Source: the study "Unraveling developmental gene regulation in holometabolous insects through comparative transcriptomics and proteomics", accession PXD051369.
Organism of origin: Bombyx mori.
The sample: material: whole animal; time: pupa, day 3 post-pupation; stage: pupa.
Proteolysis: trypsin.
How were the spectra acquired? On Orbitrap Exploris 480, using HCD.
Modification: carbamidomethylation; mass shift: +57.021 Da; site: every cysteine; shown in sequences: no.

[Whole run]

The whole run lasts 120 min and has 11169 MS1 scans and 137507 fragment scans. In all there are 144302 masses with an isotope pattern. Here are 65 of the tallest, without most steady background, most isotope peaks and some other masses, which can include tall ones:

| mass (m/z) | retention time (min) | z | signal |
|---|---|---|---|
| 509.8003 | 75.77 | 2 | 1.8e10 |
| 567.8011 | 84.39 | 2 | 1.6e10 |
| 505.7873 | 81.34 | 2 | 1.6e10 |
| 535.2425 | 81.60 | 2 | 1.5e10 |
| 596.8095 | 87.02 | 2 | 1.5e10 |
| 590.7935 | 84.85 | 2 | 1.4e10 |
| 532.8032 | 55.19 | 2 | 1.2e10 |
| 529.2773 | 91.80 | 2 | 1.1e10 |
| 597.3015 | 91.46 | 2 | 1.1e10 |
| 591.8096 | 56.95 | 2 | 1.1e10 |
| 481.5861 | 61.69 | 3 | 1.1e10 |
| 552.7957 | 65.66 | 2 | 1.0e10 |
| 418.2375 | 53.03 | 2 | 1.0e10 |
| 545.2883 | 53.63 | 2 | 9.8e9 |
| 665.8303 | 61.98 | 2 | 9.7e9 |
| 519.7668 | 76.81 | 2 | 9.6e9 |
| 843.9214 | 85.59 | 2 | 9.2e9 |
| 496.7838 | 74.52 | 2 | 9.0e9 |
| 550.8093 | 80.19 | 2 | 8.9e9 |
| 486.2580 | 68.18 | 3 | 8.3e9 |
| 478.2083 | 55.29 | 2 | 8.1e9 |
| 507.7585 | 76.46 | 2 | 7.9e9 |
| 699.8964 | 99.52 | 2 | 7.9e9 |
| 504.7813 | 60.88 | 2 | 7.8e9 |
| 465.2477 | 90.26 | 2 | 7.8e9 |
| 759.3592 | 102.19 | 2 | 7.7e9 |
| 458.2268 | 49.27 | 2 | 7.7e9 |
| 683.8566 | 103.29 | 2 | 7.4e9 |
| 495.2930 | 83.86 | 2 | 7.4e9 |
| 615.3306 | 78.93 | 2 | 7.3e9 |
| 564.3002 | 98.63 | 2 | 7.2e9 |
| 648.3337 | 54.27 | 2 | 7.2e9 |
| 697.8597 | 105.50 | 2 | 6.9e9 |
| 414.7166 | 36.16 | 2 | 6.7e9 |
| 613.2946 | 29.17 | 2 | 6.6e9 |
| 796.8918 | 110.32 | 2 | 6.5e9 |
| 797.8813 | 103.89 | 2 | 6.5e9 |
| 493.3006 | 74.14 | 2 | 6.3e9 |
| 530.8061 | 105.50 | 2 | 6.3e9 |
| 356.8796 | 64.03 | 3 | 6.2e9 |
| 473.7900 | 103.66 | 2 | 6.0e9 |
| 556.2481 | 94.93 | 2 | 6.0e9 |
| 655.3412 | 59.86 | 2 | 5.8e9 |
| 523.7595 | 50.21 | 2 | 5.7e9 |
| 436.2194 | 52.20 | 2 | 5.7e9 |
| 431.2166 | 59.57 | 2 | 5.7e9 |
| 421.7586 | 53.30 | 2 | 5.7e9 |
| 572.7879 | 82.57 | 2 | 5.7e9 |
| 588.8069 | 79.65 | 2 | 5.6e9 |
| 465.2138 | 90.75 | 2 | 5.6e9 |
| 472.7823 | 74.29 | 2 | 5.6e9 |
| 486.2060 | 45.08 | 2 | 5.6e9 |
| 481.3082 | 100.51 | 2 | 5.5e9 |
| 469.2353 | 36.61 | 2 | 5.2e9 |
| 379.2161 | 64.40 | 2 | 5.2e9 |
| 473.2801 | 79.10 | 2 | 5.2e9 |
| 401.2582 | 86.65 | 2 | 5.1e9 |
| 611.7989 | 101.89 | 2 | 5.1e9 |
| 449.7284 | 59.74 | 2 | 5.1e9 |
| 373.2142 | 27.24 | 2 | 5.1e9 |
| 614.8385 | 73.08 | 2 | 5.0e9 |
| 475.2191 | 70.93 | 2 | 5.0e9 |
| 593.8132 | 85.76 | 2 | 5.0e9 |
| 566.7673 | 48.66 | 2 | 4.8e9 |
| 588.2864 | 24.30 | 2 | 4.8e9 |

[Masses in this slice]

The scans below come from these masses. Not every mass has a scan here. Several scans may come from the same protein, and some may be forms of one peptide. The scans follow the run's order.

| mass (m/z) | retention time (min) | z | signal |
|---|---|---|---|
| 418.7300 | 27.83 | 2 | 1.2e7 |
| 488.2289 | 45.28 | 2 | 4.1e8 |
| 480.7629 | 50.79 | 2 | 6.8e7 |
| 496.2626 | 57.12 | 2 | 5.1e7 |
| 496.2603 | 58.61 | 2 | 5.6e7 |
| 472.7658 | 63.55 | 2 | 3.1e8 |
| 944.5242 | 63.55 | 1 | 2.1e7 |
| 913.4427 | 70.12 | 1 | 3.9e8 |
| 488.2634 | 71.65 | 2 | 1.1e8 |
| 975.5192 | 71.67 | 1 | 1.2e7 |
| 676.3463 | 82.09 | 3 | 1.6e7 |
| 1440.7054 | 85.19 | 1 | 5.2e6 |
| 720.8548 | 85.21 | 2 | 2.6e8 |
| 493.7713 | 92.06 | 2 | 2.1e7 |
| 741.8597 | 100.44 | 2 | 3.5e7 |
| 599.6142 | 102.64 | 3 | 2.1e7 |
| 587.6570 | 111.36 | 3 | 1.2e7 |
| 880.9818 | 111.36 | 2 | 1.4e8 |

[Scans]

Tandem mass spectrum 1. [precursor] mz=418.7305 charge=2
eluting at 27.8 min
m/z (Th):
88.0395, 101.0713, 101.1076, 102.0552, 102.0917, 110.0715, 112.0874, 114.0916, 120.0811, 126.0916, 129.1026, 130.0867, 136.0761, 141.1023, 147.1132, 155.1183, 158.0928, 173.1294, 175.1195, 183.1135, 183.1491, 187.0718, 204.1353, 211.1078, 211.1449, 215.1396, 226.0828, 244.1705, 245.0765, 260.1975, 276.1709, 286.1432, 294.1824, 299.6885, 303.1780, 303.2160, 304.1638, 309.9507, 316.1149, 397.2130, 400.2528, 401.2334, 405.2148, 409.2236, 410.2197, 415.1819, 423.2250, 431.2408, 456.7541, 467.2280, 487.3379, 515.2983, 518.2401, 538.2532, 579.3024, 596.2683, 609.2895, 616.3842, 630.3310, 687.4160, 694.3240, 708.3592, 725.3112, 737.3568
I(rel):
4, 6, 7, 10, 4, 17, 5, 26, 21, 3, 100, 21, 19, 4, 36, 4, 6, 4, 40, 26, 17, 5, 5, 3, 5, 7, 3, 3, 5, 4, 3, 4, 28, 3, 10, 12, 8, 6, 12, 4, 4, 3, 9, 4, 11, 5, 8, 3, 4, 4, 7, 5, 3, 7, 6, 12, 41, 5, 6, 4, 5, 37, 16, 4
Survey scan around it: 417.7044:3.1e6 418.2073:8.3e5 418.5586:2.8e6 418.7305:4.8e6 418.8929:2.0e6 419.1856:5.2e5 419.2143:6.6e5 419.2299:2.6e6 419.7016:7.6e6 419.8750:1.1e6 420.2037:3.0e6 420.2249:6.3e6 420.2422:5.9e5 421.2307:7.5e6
Identified fragments: 147.11 [y1 +K], 294.18 [y2 +F], 423.23 [y3 +E], 538.25 [y4 +D], 609.29 [y5 +A], 708.36 [y6 +V], 129.10 [y1-H2O], 130.09 [y1-NH3], 276.17 [y2-H2O], 405.21 [y3-H2O], 211.14 [b2-NH3], 397.21 [b4-NH3], 101.11 [a1], 410.22 [p-NH3++], 286.14 [internal-VAD], 316.11 [internal-ADE], 415.18 [internal-VADE], 88.04 [imm(D)], 102.06 [imm(E)], 120.08 [imm(F)]
Proposed sequence: KVADEFK, probability 0.99

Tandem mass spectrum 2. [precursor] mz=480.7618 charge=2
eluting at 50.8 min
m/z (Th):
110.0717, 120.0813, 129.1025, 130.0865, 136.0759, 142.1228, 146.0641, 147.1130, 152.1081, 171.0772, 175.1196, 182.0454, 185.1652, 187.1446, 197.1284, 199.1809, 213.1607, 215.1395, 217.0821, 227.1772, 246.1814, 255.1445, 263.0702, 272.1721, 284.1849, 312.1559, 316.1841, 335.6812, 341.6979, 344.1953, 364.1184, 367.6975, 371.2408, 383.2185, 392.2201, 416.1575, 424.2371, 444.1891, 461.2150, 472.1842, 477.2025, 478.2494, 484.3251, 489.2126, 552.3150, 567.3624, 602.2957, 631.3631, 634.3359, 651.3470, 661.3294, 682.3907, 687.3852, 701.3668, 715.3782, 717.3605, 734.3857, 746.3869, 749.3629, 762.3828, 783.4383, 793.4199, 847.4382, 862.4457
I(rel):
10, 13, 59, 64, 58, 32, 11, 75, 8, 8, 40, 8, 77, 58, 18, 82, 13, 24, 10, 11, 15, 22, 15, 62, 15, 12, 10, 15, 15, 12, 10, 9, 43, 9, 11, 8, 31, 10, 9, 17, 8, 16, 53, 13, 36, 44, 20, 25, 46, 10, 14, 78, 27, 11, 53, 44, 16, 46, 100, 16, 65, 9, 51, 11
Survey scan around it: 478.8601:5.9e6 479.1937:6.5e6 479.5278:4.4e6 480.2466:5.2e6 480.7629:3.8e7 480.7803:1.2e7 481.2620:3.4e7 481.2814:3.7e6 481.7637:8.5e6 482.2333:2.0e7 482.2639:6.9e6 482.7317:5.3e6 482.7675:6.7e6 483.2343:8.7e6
Identified fragments: 175.12 [y1 +R], 272.17 [y2 +P], 371.24 [y3 +V], 484.33 [y4 +I], 631.36 [y5 +M(ox)], 316.18 [y5++], 746.39 [y6 +D], 847.44 [y7 +T], 215.14 [b2 +IT], 477.20 [b4 +DM(ox)], 255.14 [y2-NH3], 567.36 [y5-CH4SO], 284.18 [y5-CH4SO++], 682.39 [y6-CH4SO], 783.44 [y7-CH4SO], 197.13 [b2-H2O], 312.16 [b3-H2O], 187.14 [a2], 364.12 [internal-TDM(ox)]
Proposed sequence: ITDM(ox)IVPR, probability 0.99

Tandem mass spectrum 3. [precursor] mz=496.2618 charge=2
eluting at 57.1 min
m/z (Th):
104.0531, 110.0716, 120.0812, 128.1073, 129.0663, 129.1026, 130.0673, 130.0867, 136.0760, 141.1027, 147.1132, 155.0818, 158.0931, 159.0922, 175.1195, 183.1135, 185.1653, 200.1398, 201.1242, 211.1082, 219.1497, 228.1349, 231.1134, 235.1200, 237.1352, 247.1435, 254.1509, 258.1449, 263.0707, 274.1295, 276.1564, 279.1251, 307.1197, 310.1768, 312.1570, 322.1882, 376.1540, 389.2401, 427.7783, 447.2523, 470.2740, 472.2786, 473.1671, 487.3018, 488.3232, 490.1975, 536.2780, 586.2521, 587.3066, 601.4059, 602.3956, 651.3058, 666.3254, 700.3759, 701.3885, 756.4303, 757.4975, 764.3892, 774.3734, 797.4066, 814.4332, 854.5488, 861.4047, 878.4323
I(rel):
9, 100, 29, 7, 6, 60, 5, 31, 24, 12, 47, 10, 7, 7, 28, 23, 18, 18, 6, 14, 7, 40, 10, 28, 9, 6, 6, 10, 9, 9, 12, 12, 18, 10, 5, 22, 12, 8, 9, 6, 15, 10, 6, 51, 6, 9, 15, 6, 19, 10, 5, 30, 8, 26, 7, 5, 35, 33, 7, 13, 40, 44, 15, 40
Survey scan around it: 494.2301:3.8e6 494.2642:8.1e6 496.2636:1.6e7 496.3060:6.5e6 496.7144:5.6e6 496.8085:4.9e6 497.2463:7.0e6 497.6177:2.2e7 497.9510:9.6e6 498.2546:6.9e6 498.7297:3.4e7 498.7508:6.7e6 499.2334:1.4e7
Identified fragments: 147.11 [y1 +K], 276.16 [y2 +E], 389.24 [y3 +I], 536.28 [y4 +M(ox)], 651.31 [y5 +D], 764.39 [y6 +I], 878.43 [y7 +N], 228.13 [b2 +IN], 129.10 [y1-H2O], 130.09 [y1-NH3], 258.14 [y2-H2O], 472.28 [y4-CH4SO], 587.31 [y5-CH4SO], 814.43 [y7-CH4SO], 861.40 [y7-NH3], 211.11 [b2-NH3], 586.25 [b5-NH3], 200.14 [a2], 376.15 [internal-IDM(ox)], 490.20 [internal-NIDM(ox)], 104.05 [imm(M)]
Proposed sequence: INIDM(ox)IEK, probability 0.99

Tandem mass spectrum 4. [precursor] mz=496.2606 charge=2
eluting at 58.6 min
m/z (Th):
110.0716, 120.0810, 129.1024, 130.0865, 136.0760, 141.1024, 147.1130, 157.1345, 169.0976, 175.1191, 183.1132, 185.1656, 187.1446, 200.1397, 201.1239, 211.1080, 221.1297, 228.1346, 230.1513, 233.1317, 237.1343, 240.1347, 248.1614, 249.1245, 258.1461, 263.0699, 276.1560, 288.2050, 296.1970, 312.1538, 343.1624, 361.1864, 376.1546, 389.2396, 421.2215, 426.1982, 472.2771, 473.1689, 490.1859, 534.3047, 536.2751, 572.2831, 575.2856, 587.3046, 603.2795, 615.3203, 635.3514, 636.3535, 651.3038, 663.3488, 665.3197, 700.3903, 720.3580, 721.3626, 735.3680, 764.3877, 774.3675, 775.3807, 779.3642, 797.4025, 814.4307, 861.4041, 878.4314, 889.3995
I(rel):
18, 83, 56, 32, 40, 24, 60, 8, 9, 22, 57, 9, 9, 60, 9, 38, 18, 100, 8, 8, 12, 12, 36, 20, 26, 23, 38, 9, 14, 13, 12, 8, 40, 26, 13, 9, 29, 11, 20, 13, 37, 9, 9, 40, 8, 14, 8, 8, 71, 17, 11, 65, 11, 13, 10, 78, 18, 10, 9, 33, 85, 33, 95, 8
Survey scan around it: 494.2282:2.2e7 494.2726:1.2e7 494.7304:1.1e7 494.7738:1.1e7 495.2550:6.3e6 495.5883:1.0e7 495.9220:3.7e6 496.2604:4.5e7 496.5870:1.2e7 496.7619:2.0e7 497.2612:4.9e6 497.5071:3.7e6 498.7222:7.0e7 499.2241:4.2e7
Same precursor as scan 3, but 2 min later. Recurring here: that scan's b2, y1, y2, y3, y4, y5, y6 and y7.
Identified fragments: 147.11 [y1 +K], 276.16 [y2 +E], 389.24 [y3 +I], 536.28 [y4 +M(ox)], 651.30 [y5 +D], 764.39 [y6 +I], 878.43 [y7 +N], 228.13 [b2 +IN], 603.28 [b5 +IDM(ox)], 129.10 [y1-H2O], 130.09 [y1-NH3], 258.15 [y2-H2O], 472.28 [y4-CH4SO], 587.30 [y5-CH4SO], 700.39 [y6-CH4SO], 814.43 [y7-CH4SO], 861.40 [y7-NH3], 211.11 [b2-NH3], 200.14 [a2], 575.29 [a5], 263.07 [internal-DM(ox)], 343.16 [internal-NID], 376.15 [internal-IDM(ox)]
Proposed sequence: INIDM(ox)IEK, probability 0.99
Another precursor seems to contribute: RTYIETPAFEEK, charge 3, m/z 495.25; its peaks: 421.22 [b3], 534.30 [b4], 663.35 [b5], 720.36 [y6]

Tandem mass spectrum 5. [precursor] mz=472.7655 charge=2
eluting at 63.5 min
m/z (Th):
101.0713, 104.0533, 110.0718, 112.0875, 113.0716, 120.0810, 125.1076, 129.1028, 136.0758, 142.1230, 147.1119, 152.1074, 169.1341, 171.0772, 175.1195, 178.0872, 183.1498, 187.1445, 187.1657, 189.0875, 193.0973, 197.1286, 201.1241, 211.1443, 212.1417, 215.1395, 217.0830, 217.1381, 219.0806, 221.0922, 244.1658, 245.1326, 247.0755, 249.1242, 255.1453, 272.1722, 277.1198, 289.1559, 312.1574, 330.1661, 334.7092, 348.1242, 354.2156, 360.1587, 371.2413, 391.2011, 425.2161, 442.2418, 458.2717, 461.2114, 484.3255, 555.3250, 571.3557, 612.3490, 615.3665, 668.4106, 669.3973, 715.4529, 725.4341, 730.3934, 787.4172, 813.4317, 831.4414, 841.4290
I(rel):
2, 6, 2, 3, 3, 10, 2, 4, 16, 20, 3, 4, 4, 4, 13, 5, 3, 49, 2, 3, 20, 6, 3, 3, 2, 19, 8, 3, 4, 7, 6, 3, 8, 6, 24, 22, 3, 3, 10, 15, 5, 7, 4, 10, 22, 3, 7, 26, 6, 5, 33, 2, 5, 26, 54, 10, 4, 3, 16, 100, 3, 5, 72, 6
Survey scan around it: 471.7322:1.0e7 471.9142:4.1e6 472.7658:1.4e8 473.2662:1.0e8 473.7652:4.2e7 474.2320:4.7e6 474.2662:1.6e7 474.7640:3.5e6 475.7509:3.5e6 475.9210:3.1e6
Relative to scan 2, this peptide measures about 15.99 Da lighter. Recurring here: scan 2's b2, y1, y2, y3 and y4. Shifted by that mass: that scan's b4 to 461.21, y5 to 615.37, y6 to 730.39, y7 to 831.44.
Identified fragments: 175.12 [y1 +R], 272.17 [y2 +P], 371.24 [y3 +V], 484.33 [y4 +I], 615.37 [y5 +M], 730.39 [y6 +D], 831.44 [y7 +T], 215.14 [b2 +IT], 330.17 [b3 +D], 461.21 [b4 +M], 255.15 [y2-NH3], 354.22 [y3-NH3], 813.43 [y7-H2O], 197.13 [b2-H2O], 312.16 [b3-H2O], 187.14 [a2], 189.09 [internal-TD-CO], 217.08 [internal-TD], 217.14 [internal-MI-CO], 219.08 [internal-DM-CO], 245.13 [internal-MI], 247.08 [internal-DM], 348.12 [internal-TDM], 360.16 [internal-DMI], 104.05 [imm(M)], 112.09 [imm(R-NH3)]
Proposed sequence: ITDMIVPR, probability 0.99

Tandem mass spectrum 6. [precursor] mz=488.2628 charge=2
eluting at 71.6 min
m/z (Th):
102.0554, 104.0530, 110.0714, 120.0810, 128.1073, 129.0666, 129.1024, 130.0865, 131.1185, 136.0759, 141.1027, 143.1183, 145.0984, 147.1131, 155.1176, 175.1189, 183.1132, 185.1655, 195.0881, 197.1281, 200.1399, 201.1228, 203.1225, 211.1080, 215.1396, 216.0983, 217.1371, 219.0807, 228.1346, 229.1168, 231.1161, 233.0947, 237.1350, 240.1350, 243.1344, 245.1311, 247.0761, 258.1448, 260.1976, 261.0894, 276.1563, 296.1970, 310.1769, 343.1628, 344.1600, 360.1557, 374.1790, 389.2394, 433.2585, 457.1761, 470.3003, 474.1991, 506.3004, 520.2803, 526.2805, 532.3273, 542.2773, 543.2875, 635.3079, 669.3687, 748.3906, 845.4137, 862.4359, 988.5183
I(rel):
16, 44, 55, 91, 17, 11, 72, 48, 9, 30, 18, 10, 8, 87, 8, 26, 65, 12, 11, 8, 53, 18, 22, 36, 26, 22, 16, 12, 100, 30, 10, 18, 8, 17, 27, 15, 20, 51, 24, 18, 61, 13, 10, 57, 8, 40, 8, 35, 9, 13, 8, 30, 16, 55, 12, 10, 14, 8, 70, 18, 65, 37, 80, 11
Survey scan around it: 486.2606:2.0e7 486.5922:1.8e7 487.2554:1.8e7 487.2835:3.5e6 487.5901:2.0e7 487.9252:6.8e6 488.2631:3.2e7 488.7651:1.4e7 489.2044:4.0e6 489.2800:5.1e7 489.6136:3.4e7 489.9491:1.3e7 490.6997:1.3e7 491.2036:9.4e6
Against scan 4, this peptide measures about 16.00 Da lighter. Recurring here: that scan's b2, y1, y2 and y3. Moved by the same mass: that scan's y4 to 520.28, y5 to 635.31, y6 to 748.39, y7 to 862.44.
Identified fragments: 147.11 [y1 +K], 276.16 [y2 +E], 389.24 [y3 +I], 520.28 [y4 +M], 635.31 [y5 +D], 748.39 [y6 +I], 862.44 [y7 +N], 228.13 [b2 +IN], 129.10 [y1-H2O], 130.09 [y1-NH3], 258.14 [y2-H2O], 845.41 [y7-NH3], 211.11 [b2-NH3], 200.14 [a2], 201.12 [internal-ID-CO], 215.14 [internal-IE-CO], 217.14 [internal-MI-CO], 219.08 [internal-DM-CO], 229.12 [internal-ID], 243.13 [internal-IE], 245.13 [internal-MI], 247.08 [internal-DM], 343.16 [internal-NID], 474.20 [internal-NIDM], 102.06 [imm(E)], 104.05 [imm(M)]
Proposed sequence: INIDMIEK, probability 0.99

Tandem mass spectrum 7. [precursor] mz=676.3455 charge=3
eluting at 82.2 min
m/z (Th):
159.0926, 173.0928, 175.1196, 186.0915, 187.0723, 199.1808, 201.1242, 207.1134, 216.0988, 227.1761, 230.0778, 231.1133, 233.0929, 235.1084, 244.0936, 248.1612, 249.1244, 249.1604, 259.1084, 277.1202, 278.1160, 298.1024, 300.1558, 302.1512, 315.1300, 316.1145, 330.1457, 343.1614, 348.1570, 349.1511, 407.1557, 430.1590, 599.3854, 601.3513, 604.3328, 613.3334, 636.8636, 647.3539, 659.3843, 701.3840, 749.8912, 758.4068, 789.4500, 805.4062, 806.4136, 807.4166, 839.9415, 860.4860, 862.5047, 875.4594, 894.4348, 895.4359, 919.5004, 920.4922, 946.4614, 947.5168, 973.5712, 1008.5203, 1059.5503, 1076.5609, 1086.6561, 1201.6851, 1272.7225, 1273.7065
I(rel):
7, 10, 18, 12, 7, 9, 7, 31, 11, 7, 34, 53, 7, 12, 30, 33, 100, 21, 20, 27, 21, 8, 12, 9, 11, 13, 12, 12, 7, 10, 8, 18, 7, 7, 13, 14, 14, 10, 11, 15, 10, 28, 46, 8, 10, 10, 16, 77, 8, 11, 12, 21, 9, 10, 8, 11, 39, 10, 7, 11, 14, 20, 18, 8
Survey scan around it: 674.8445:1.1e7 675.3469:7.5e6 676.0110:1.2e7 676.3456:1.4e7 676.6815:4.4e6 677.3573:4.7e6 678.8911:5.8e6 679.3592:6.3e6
Identified fragments: 248.16 [y2 +TK], 604.33 [y5 +NEI], 789.45 [y7 +GK], 860.49 [y8 +A], 973.57 [y9 +L], 1086.66 [y10 +L], 1201.69 [y11 +D], 601.35 [y11++], 1272.72 [y12 +A], 636.86 [y12++], 701.38 [y13++ +E], 758.41 [y14++ +N], 839.94 [y15++ +Y], 875.46 [y16++ +A], 277.12 [b2 +EF], 348.16 [b3 +A], 749.89 [y14-NH3++], 259.11 [b2-H2O], 330.15 [b3-H2O], 249.12 [a2], 187.07 [internal-AD], 199.18 [internal-LL-CO], 207.11 [internal-AY-CO], 216.10 [internal-NE-CO], 227.18 [internal-LL], 235.11 [internal-AY], 244.09 [internal-NE], 278.12 [internal-YN], 298.10 [internal-EAD-H2O], 300.16 [internal-ADL], 315.13 [internal-NEA], 316.11 [internal-EAD], 349.15 [internal-AYN], 407.16 [internal-YNE], 430.16 [internal-NEAD]
Proposed sequence: EFAYNEADLLAGKNEITK isolated at M+1, probability 0.99

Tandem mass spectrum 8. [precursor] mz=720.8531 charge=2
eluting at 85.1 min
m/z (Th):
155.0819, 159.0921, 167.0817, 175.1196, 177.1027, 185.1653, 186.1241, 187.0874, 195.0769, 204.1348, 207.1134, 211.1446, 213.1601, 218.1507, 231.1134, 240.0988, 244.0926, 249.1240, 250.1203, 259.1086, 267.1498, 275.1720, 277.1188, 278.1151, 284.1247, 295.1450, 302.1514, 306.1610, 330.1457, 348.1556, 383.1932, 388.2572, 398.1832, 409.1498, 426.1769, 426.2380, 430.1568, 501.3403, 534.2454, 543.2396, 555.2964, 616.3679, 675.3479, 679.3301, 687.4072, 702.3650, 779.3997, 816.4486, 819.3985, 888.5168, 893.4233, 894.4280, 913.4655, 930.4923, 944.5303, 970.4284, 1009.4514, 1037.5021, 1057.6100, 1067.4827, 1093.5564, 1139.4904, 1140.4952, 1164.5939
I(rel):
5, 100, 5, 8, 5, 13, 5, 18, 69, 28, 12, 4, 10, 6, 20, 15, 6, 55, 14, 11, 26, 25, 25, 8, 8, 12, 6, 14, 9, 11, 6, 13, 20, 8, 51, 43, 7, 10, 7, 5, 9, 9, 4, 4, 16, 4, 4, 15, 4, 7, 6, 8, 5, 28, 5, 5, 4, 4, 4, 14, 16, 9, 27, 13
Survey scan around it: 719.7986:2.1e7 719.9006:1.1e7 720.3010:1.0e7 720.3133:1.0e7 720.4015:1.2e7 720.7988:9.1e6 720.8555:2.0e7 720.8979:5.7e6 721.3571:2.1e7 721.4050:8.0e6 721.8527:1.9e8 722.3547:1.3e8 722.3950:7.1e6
Identified fragments: 204.13 [y2 +GK], 275.17 [y3 +A], 388.26 [y4 +L], 501.34 [y5 +L], 616.37 [y6 +D], 687.41 [y7 +A], 816.45 [y8 +E], 930.49 [y9 +N], 1093.56 [y10 +Y], 1164.59 [y11 +A], 277.12 [b2 +EF], 348.16 [b3 +A], 186.12 [y2-H2O], 913.47 [y9-NH3], 259.11 [b2-H2O], 330.15 [b3-H2O], 249.12 [a2], 430.16 [internal-NEAD]
Proposed sequence: EFAYNEADLLAGK, probability 0.99

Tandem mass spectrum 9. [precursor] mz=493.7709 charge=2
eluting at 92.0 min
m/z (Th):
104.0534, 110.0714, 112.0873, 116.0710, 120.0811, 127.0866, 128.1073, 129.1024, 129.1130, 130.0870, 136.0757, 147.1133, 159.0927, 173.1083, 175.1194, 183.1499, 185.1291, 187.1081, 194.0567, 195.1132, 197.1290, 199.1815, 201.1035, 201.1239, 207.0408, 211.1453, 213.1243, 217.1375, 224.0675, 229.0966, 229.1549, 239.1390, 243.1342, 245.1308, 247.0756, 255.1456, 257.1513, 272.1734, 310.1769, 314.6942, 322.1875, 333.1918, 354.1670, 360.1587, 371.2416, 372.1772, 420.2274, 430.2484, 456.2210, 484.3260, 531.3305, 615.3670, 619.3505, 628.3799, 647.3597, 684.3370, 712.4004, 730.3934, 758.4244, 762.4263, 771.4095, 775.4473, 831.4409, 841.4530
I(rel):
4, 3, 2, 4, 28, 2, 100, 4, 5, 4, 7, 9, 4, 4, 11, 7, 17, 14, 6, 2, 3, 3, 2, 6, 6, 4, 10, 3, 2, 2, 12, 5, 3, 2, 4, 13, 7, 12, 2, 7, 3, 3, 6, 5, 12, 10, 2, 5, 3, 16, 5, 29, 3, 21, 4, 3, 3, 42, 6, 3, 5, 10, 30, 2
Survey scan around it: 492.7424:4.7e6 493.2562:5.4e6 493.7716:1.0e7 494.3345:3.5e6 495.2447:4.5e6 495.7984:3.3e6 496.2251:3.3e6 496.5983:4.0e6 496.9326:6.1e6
Relative to scan 5, this peptide measures about 42.01 Da heavier. Shared peaks include that scan's y1, y2, y3, y4, y5, y6 and y7. Shifted by that mass: scan 5's b2 to 257.15, b3 to 372.18.
Identified fragments: 175.12 [y1 +R], 272.17 [y2 +P], 371.24 [y3 +V], 484.33 [y4 +I], 615.37 [y5 +M], 730.39 [y6 +D], 831.44 [y7 +T], 257.15 [b2 +(ac)-IT], 372.18 [b3 +D], 255.15 [y2-NH3], 239.14 [b2-H2O], 354.17 [b3-H2O], 128.11 [a1], 229.15 [a2], 197.13 [internal-VP], 217.14 [internal-MI-CO], 245.13 [internal-MI], 247.08 [internal-DM], 360.16 [internal-DMI], 104.05 [imm(M)], 112.09 [imm(R-NH3)], 129.11 [imm(R)]
Proposed sequence: (ac)-ITDMIVPR, probability 0.85

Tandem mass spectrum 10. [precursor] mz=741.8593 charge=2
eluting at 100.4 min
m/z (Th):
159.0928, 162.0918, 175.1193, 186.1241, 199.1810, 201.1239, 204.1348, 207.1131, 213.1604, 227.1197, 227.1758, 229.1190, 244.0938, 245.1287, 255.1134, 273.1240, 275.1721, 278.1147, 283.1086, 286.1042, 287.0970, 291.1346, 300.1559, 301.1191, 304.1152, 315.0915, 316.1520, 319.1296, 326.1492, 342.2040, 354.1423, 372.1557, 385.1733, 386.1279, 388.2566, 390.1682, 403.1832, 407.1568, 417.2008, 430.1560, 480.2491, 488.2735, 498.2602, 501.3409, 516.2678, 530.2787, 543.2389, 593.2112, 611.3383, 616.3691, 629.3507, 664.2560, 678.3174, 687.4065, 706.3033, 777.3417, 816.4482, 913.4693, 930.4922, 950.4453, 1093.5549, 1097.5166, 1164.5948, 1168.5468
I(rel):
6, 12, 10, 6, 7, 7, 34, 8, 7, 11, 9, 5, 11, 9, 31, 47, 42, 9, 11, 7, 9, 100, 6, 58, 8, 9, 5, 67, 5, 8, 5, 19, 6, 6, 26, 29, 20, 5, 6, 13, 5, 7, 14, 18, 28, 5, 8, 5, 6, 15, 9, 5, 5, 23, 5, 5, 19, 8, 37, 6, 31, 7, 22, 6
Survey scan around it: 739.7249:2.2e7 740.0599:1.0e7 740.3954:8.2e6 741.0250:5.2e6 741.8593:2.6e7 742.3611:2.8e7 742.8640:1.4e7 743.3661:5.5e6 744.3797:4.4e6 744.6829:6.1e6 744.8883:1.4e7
Compared with scan 8, the neutral mass is about 42.01 Da heavier. Shared peaks include that scan's y4, y5, y6, y7, y8, y9, y10 and y11. Shifted by that mass: scan 8's b2 to 319.13, b3 to 390.17.
Identified fragments: 204.13 [y2 +GK], 275.17 [y3 +A], 388.26 [y4 +L], 501.34 [y5 +L], 616.37 [y6 +D], 687.41 [y7 +A], 816.45 [y8 +E], 930.49 [y9 +N], 1093.55 [y10 +Y], 1164.59 [y11 +A], 319.13 [b2 +(ac)-EF], 390.17 [b3 +A], 186.12 [y2-H2O], 913.47 [y9-NH3], 301.12 [b2-H2O], 372.16 [b3-H2O], 291.13 [a2], 199.18 [internal-LL-CO], 201.12 [internal-DL-CO], 227.18 [internal-LL], 229.12 [internal-DL], 244.09 [internal-NE], 278.11 [internal-YN], 300.16 [internal-ADL], 342.20 [internal-DLL], 407.16 [internal-YNE], 430.16 [internal-NEAD]
Proposed sequence: (ac)-EFAYNEADLLAGK, probability 0.75

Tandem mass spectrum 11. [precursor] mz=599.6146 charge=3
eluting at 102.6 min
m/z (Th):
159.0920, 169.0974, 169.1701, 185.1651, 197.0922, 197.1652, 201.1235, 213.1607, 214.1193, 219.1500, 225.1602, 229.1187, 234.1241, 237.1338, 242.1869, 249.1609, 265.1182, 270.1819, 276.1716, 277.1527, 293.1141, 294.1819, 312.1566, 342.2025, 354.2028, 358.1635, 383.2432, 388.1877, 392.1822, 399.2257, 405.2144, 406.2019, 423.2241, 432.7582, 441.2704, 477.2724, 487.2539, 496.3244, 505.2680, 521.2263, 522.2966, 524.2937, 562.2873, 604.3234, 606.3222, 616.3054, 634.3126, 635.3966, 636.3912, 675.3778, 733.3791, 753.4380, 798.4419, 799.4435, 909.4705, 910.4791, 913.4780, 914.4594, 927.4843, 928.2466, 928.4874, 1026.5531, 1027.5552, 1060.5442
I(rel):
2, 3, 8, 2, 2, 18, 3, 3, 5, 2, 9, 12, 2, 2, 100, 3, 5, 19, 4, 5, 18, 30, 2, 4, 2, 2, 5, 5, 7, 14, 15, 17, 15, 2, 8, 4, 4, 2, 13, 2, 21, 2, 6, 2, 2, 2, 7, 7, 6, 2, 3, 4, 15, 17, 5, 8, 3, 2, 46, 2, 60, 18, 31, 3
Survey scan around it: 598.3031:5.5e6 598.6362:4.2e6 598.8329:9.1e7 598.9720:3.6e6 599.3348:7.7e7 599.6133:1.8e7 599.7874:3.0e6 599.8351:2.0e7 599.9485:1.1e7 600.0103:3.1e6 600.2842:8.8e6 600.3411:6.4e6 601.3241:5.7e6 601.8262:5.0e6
Identified fragments: 383.24 [y3 +HVK], 496.32 [y4 +I], 753.44 [y6 +AW], 913.48 [y7 +C], 1060.54 [y8 +F], 214.12 [b2 +VN], 197.09 [b2-NH3], 159.09 [imm(W)]
Proposed sequence: VNFSECFCAWIHVK, probability 0.90
Another precursor seems to contribute: LADVYLDFIK, charge 2, m/z 598.83; its peaks: 399.23 [b4], 522.30 [y4], 562.29 [b5], 675.38 [b6], 798.44 [y6]

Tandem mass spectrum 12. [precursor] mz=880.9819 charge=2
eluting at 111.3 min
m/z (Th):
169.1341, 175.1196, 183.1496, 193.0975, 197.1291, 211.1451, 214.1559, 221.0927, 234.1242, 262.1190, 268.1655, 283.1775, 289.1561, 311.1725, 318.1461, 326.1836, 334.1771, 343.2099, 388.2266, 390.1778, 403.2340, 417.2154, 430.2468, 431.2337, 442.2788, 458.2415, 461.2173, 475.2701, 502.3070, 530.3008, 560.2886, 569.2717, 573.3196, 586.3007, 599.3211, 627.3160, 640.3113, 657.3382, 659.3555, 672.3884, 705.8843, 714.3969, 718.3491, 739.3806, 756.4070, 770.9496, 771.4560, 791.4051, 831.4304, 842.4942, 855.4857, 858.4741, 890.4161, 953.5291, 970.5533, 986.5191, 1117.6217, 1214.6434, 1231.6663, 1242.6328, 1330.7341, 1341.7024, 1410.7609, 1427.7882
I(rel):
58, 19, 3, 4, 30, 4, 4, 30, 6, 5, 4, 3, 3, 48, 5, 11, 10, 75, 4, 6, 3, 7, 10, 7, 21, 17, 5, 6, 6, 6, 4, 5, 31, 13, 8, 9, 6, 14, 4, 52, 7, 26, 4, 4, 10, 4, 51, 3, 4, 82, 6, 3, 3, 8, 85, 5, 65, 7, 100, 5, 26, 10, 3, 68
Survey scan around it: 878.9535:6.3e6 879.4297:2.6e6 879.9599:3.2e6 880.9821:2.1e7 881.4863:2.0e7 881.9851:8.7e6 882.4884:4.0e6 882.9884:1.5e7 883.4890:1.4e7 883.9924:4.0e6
Identified fragments: 175.12 [y1 +R], 343.21 [y3 +PA], 442.28 [y4 +V], 573.32 [y5 +M], 672.39 [y6 +V], 771.46 [y7 +V], 842.49 [y8 +A], 970.55 [y9 +Q], 1117.62 [y10 +F], 1231.67 [y11 +N], 1330.73 [y12 +V], 1427.79 [y13 +P], 714.40 [y13++], 221.09 [b2 +YG], 334.18 [b3 +L], 431.23 [b4 +P], 530.30 [b5 +V], 791.41 [b7 +NF], 326.18 [y3-NH3], 953.53 [y9-NH3], 1214.64 [y11-NH3], 1410.76 [y13-NH3], 705.88 [y13-NH3++], 627.32 [b6-NH3], 193.10 [a2], 403.23 [a4], 502.31 [a5], 169.13 [internal-PV-CO], 183.15 [internal-LP-CO], 197.13 [internal-PV], 211.15 [internal-LP], 234.12 [internal-NF-CO], 262.12 [internal-NF], 268.17 [internal-GLP], 311.17 [internal-PVN], 390.18 [internal-NFQ], 458.24 [internal-PVNF], 461.22 [internal-NFQA], 586.30 [internal-PVNFQ], 657.34 [internal-PVNFQA]
Proposed sequence: YGLPVNFQAVVMVPAR, probability 0.99

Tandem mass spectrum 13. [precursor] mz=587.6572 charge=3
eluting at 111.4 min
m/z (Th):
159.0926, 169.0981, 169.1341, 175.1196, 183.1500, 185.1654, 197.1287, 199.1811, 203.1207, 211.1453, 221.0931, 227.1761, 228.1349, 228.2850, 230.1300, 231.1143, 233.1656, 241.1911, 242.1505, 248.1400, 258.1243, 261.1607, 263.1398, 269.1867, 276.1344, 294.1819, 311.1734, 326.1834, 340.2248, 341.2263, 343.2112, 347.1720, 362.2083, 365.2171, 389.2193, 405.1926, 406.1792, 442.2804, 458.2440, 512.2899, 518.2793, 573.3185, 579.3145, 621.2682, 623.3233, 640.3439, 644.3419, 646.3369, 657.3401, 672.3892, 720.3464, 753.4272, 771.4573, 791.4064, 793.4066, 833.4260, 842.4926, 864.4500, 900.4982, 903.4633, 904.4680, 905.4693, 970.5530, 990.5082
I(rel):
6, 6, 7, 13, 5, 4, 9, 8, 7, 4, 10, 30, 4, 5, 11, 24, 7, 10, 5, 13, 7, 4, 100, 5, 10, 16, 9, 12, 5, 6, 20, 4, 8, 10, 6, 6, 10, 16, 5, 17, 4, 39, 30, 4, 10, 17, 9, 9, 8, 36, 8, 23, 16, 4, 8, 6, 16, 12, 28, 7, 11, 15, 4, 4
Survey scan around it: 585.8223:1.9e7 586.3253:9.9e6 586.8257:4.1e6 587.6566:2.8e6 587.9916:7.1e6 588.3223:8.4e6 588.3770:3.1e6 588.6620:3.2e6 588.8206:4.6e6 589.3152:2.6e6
Same neutral mass as scan 12, in a different charge state and at about the same time. The peaks in common include scan 12's y1, y3, y4, y5, y6, y7, y8 and y9.
Identified fragments: 175.12 [y1 +R], 343.21 [y3 +PA], 442.28 [y4 +V], 573.32 [y5 +M], 672.39 [y6 +V], 771.46 [y7 +V], 842.49 [y8 +A], 970.55 [y9 +Q], 221.09 [b2 +YG], 644.34 [b6], 791.41 [b7 +F], 990.51 [b9 +QA], 326.18 [y3-NH3], 512.29 [b5-H2O], 311.17 [internal-PVN], 347.17 [internal-FQA], 458.24 [internal-PVNF], 657.34 [internal-PVNFQA]
Proposed sequence: YGLPVNFQAVVMVPAR, probability 0.99
Another precursor seems to contribute: QFFLQFAFK, charge 2, m/z 588.32; its peaks: 276.13 [b2], 294.18 [y2], 365.22 [y3], 640.34 [y5], 753.43 [y6], 900.50 [y7]

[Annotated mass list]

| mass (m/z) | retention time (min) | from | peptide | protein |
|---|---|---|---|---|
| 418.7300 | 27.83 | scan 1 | KVADEFK | V-type proton ATPase subunit C (Q2F673) |
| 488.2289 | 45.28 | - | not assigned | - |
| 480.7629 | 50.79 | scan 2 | ITDM(ox)IVPR | V-type proton ATPase subunit C (Q2F673) |
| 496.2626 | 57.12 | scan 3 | INIDM(ox)IEK | V-type proton ATPase subunit C (Q2F673) |
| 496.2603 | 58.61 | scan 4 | INIDM(ox)IEK | V-type proton ATPase subunit C (Q2F673) |
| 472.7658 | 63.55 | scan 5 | ITDMIVPR | V-type proton ATPase subunit C (Q2F673) |
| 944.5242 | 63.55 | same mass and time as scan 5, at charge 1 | ITDMIVPR | V-type proton ATPase subunit C (Q2F673) |
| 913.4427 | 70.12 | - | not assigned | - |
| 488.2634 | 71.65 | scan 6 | INIDMIEK | V-type proton ATPase subunit C (Q2F673) |
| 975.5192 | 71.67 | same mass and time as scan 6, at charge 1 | INIDMIEK | V-type proton ATPase subunit C (Q2F673) |
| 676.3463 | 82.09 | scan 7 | EFAYNEADLLAGKNEITK isolated at M+1 | V-type proton ATPase subunit C (Q2F673) |
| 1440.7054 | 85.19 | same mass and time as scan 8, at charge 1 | EFAYNEADLLAGK | V-type proton ATPase subunit C (Q2F673) |
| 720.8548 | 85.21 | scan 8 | EFAYNEADLLAGK | V-type proton ATPase subunit C (Q2F673) |
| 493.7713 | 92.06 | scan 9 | (ac)-ITDMIVPR | V-type proton ATPase subunit C (Q2F673) |
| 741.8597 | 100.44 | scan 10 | (ac)-EFAYNEADLLAGK (uncertain) | V-type proton ATPase subunit C (Q2F673), if the peptide is right |
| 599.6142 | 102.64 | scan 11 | VNFSECFCAWIHVK | V-type proton ATPase subunit C (Q2F673) |
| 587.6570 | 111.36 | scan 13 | YGLPVNFQAVVMVPAR | V-type proton ATPase subunit C (Q2F673) |
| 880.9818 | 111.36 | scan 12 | YGLPVNFQAVVMVPAR | V-type proton ATPase subunit C (Q2F673) |

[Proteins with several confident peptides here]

- Scans 1, 2, 3, 4, 5, 6, 7, 8, 9, 11, 12 and 13: 7 peptides of V-type proton ATPase subunit C (692828, Q2F673). These scans cover residues 203-210, 231-237, 249-266, 284-297, 309-324 and 376-383 of its 386 residues. Scan 10 may belong here too.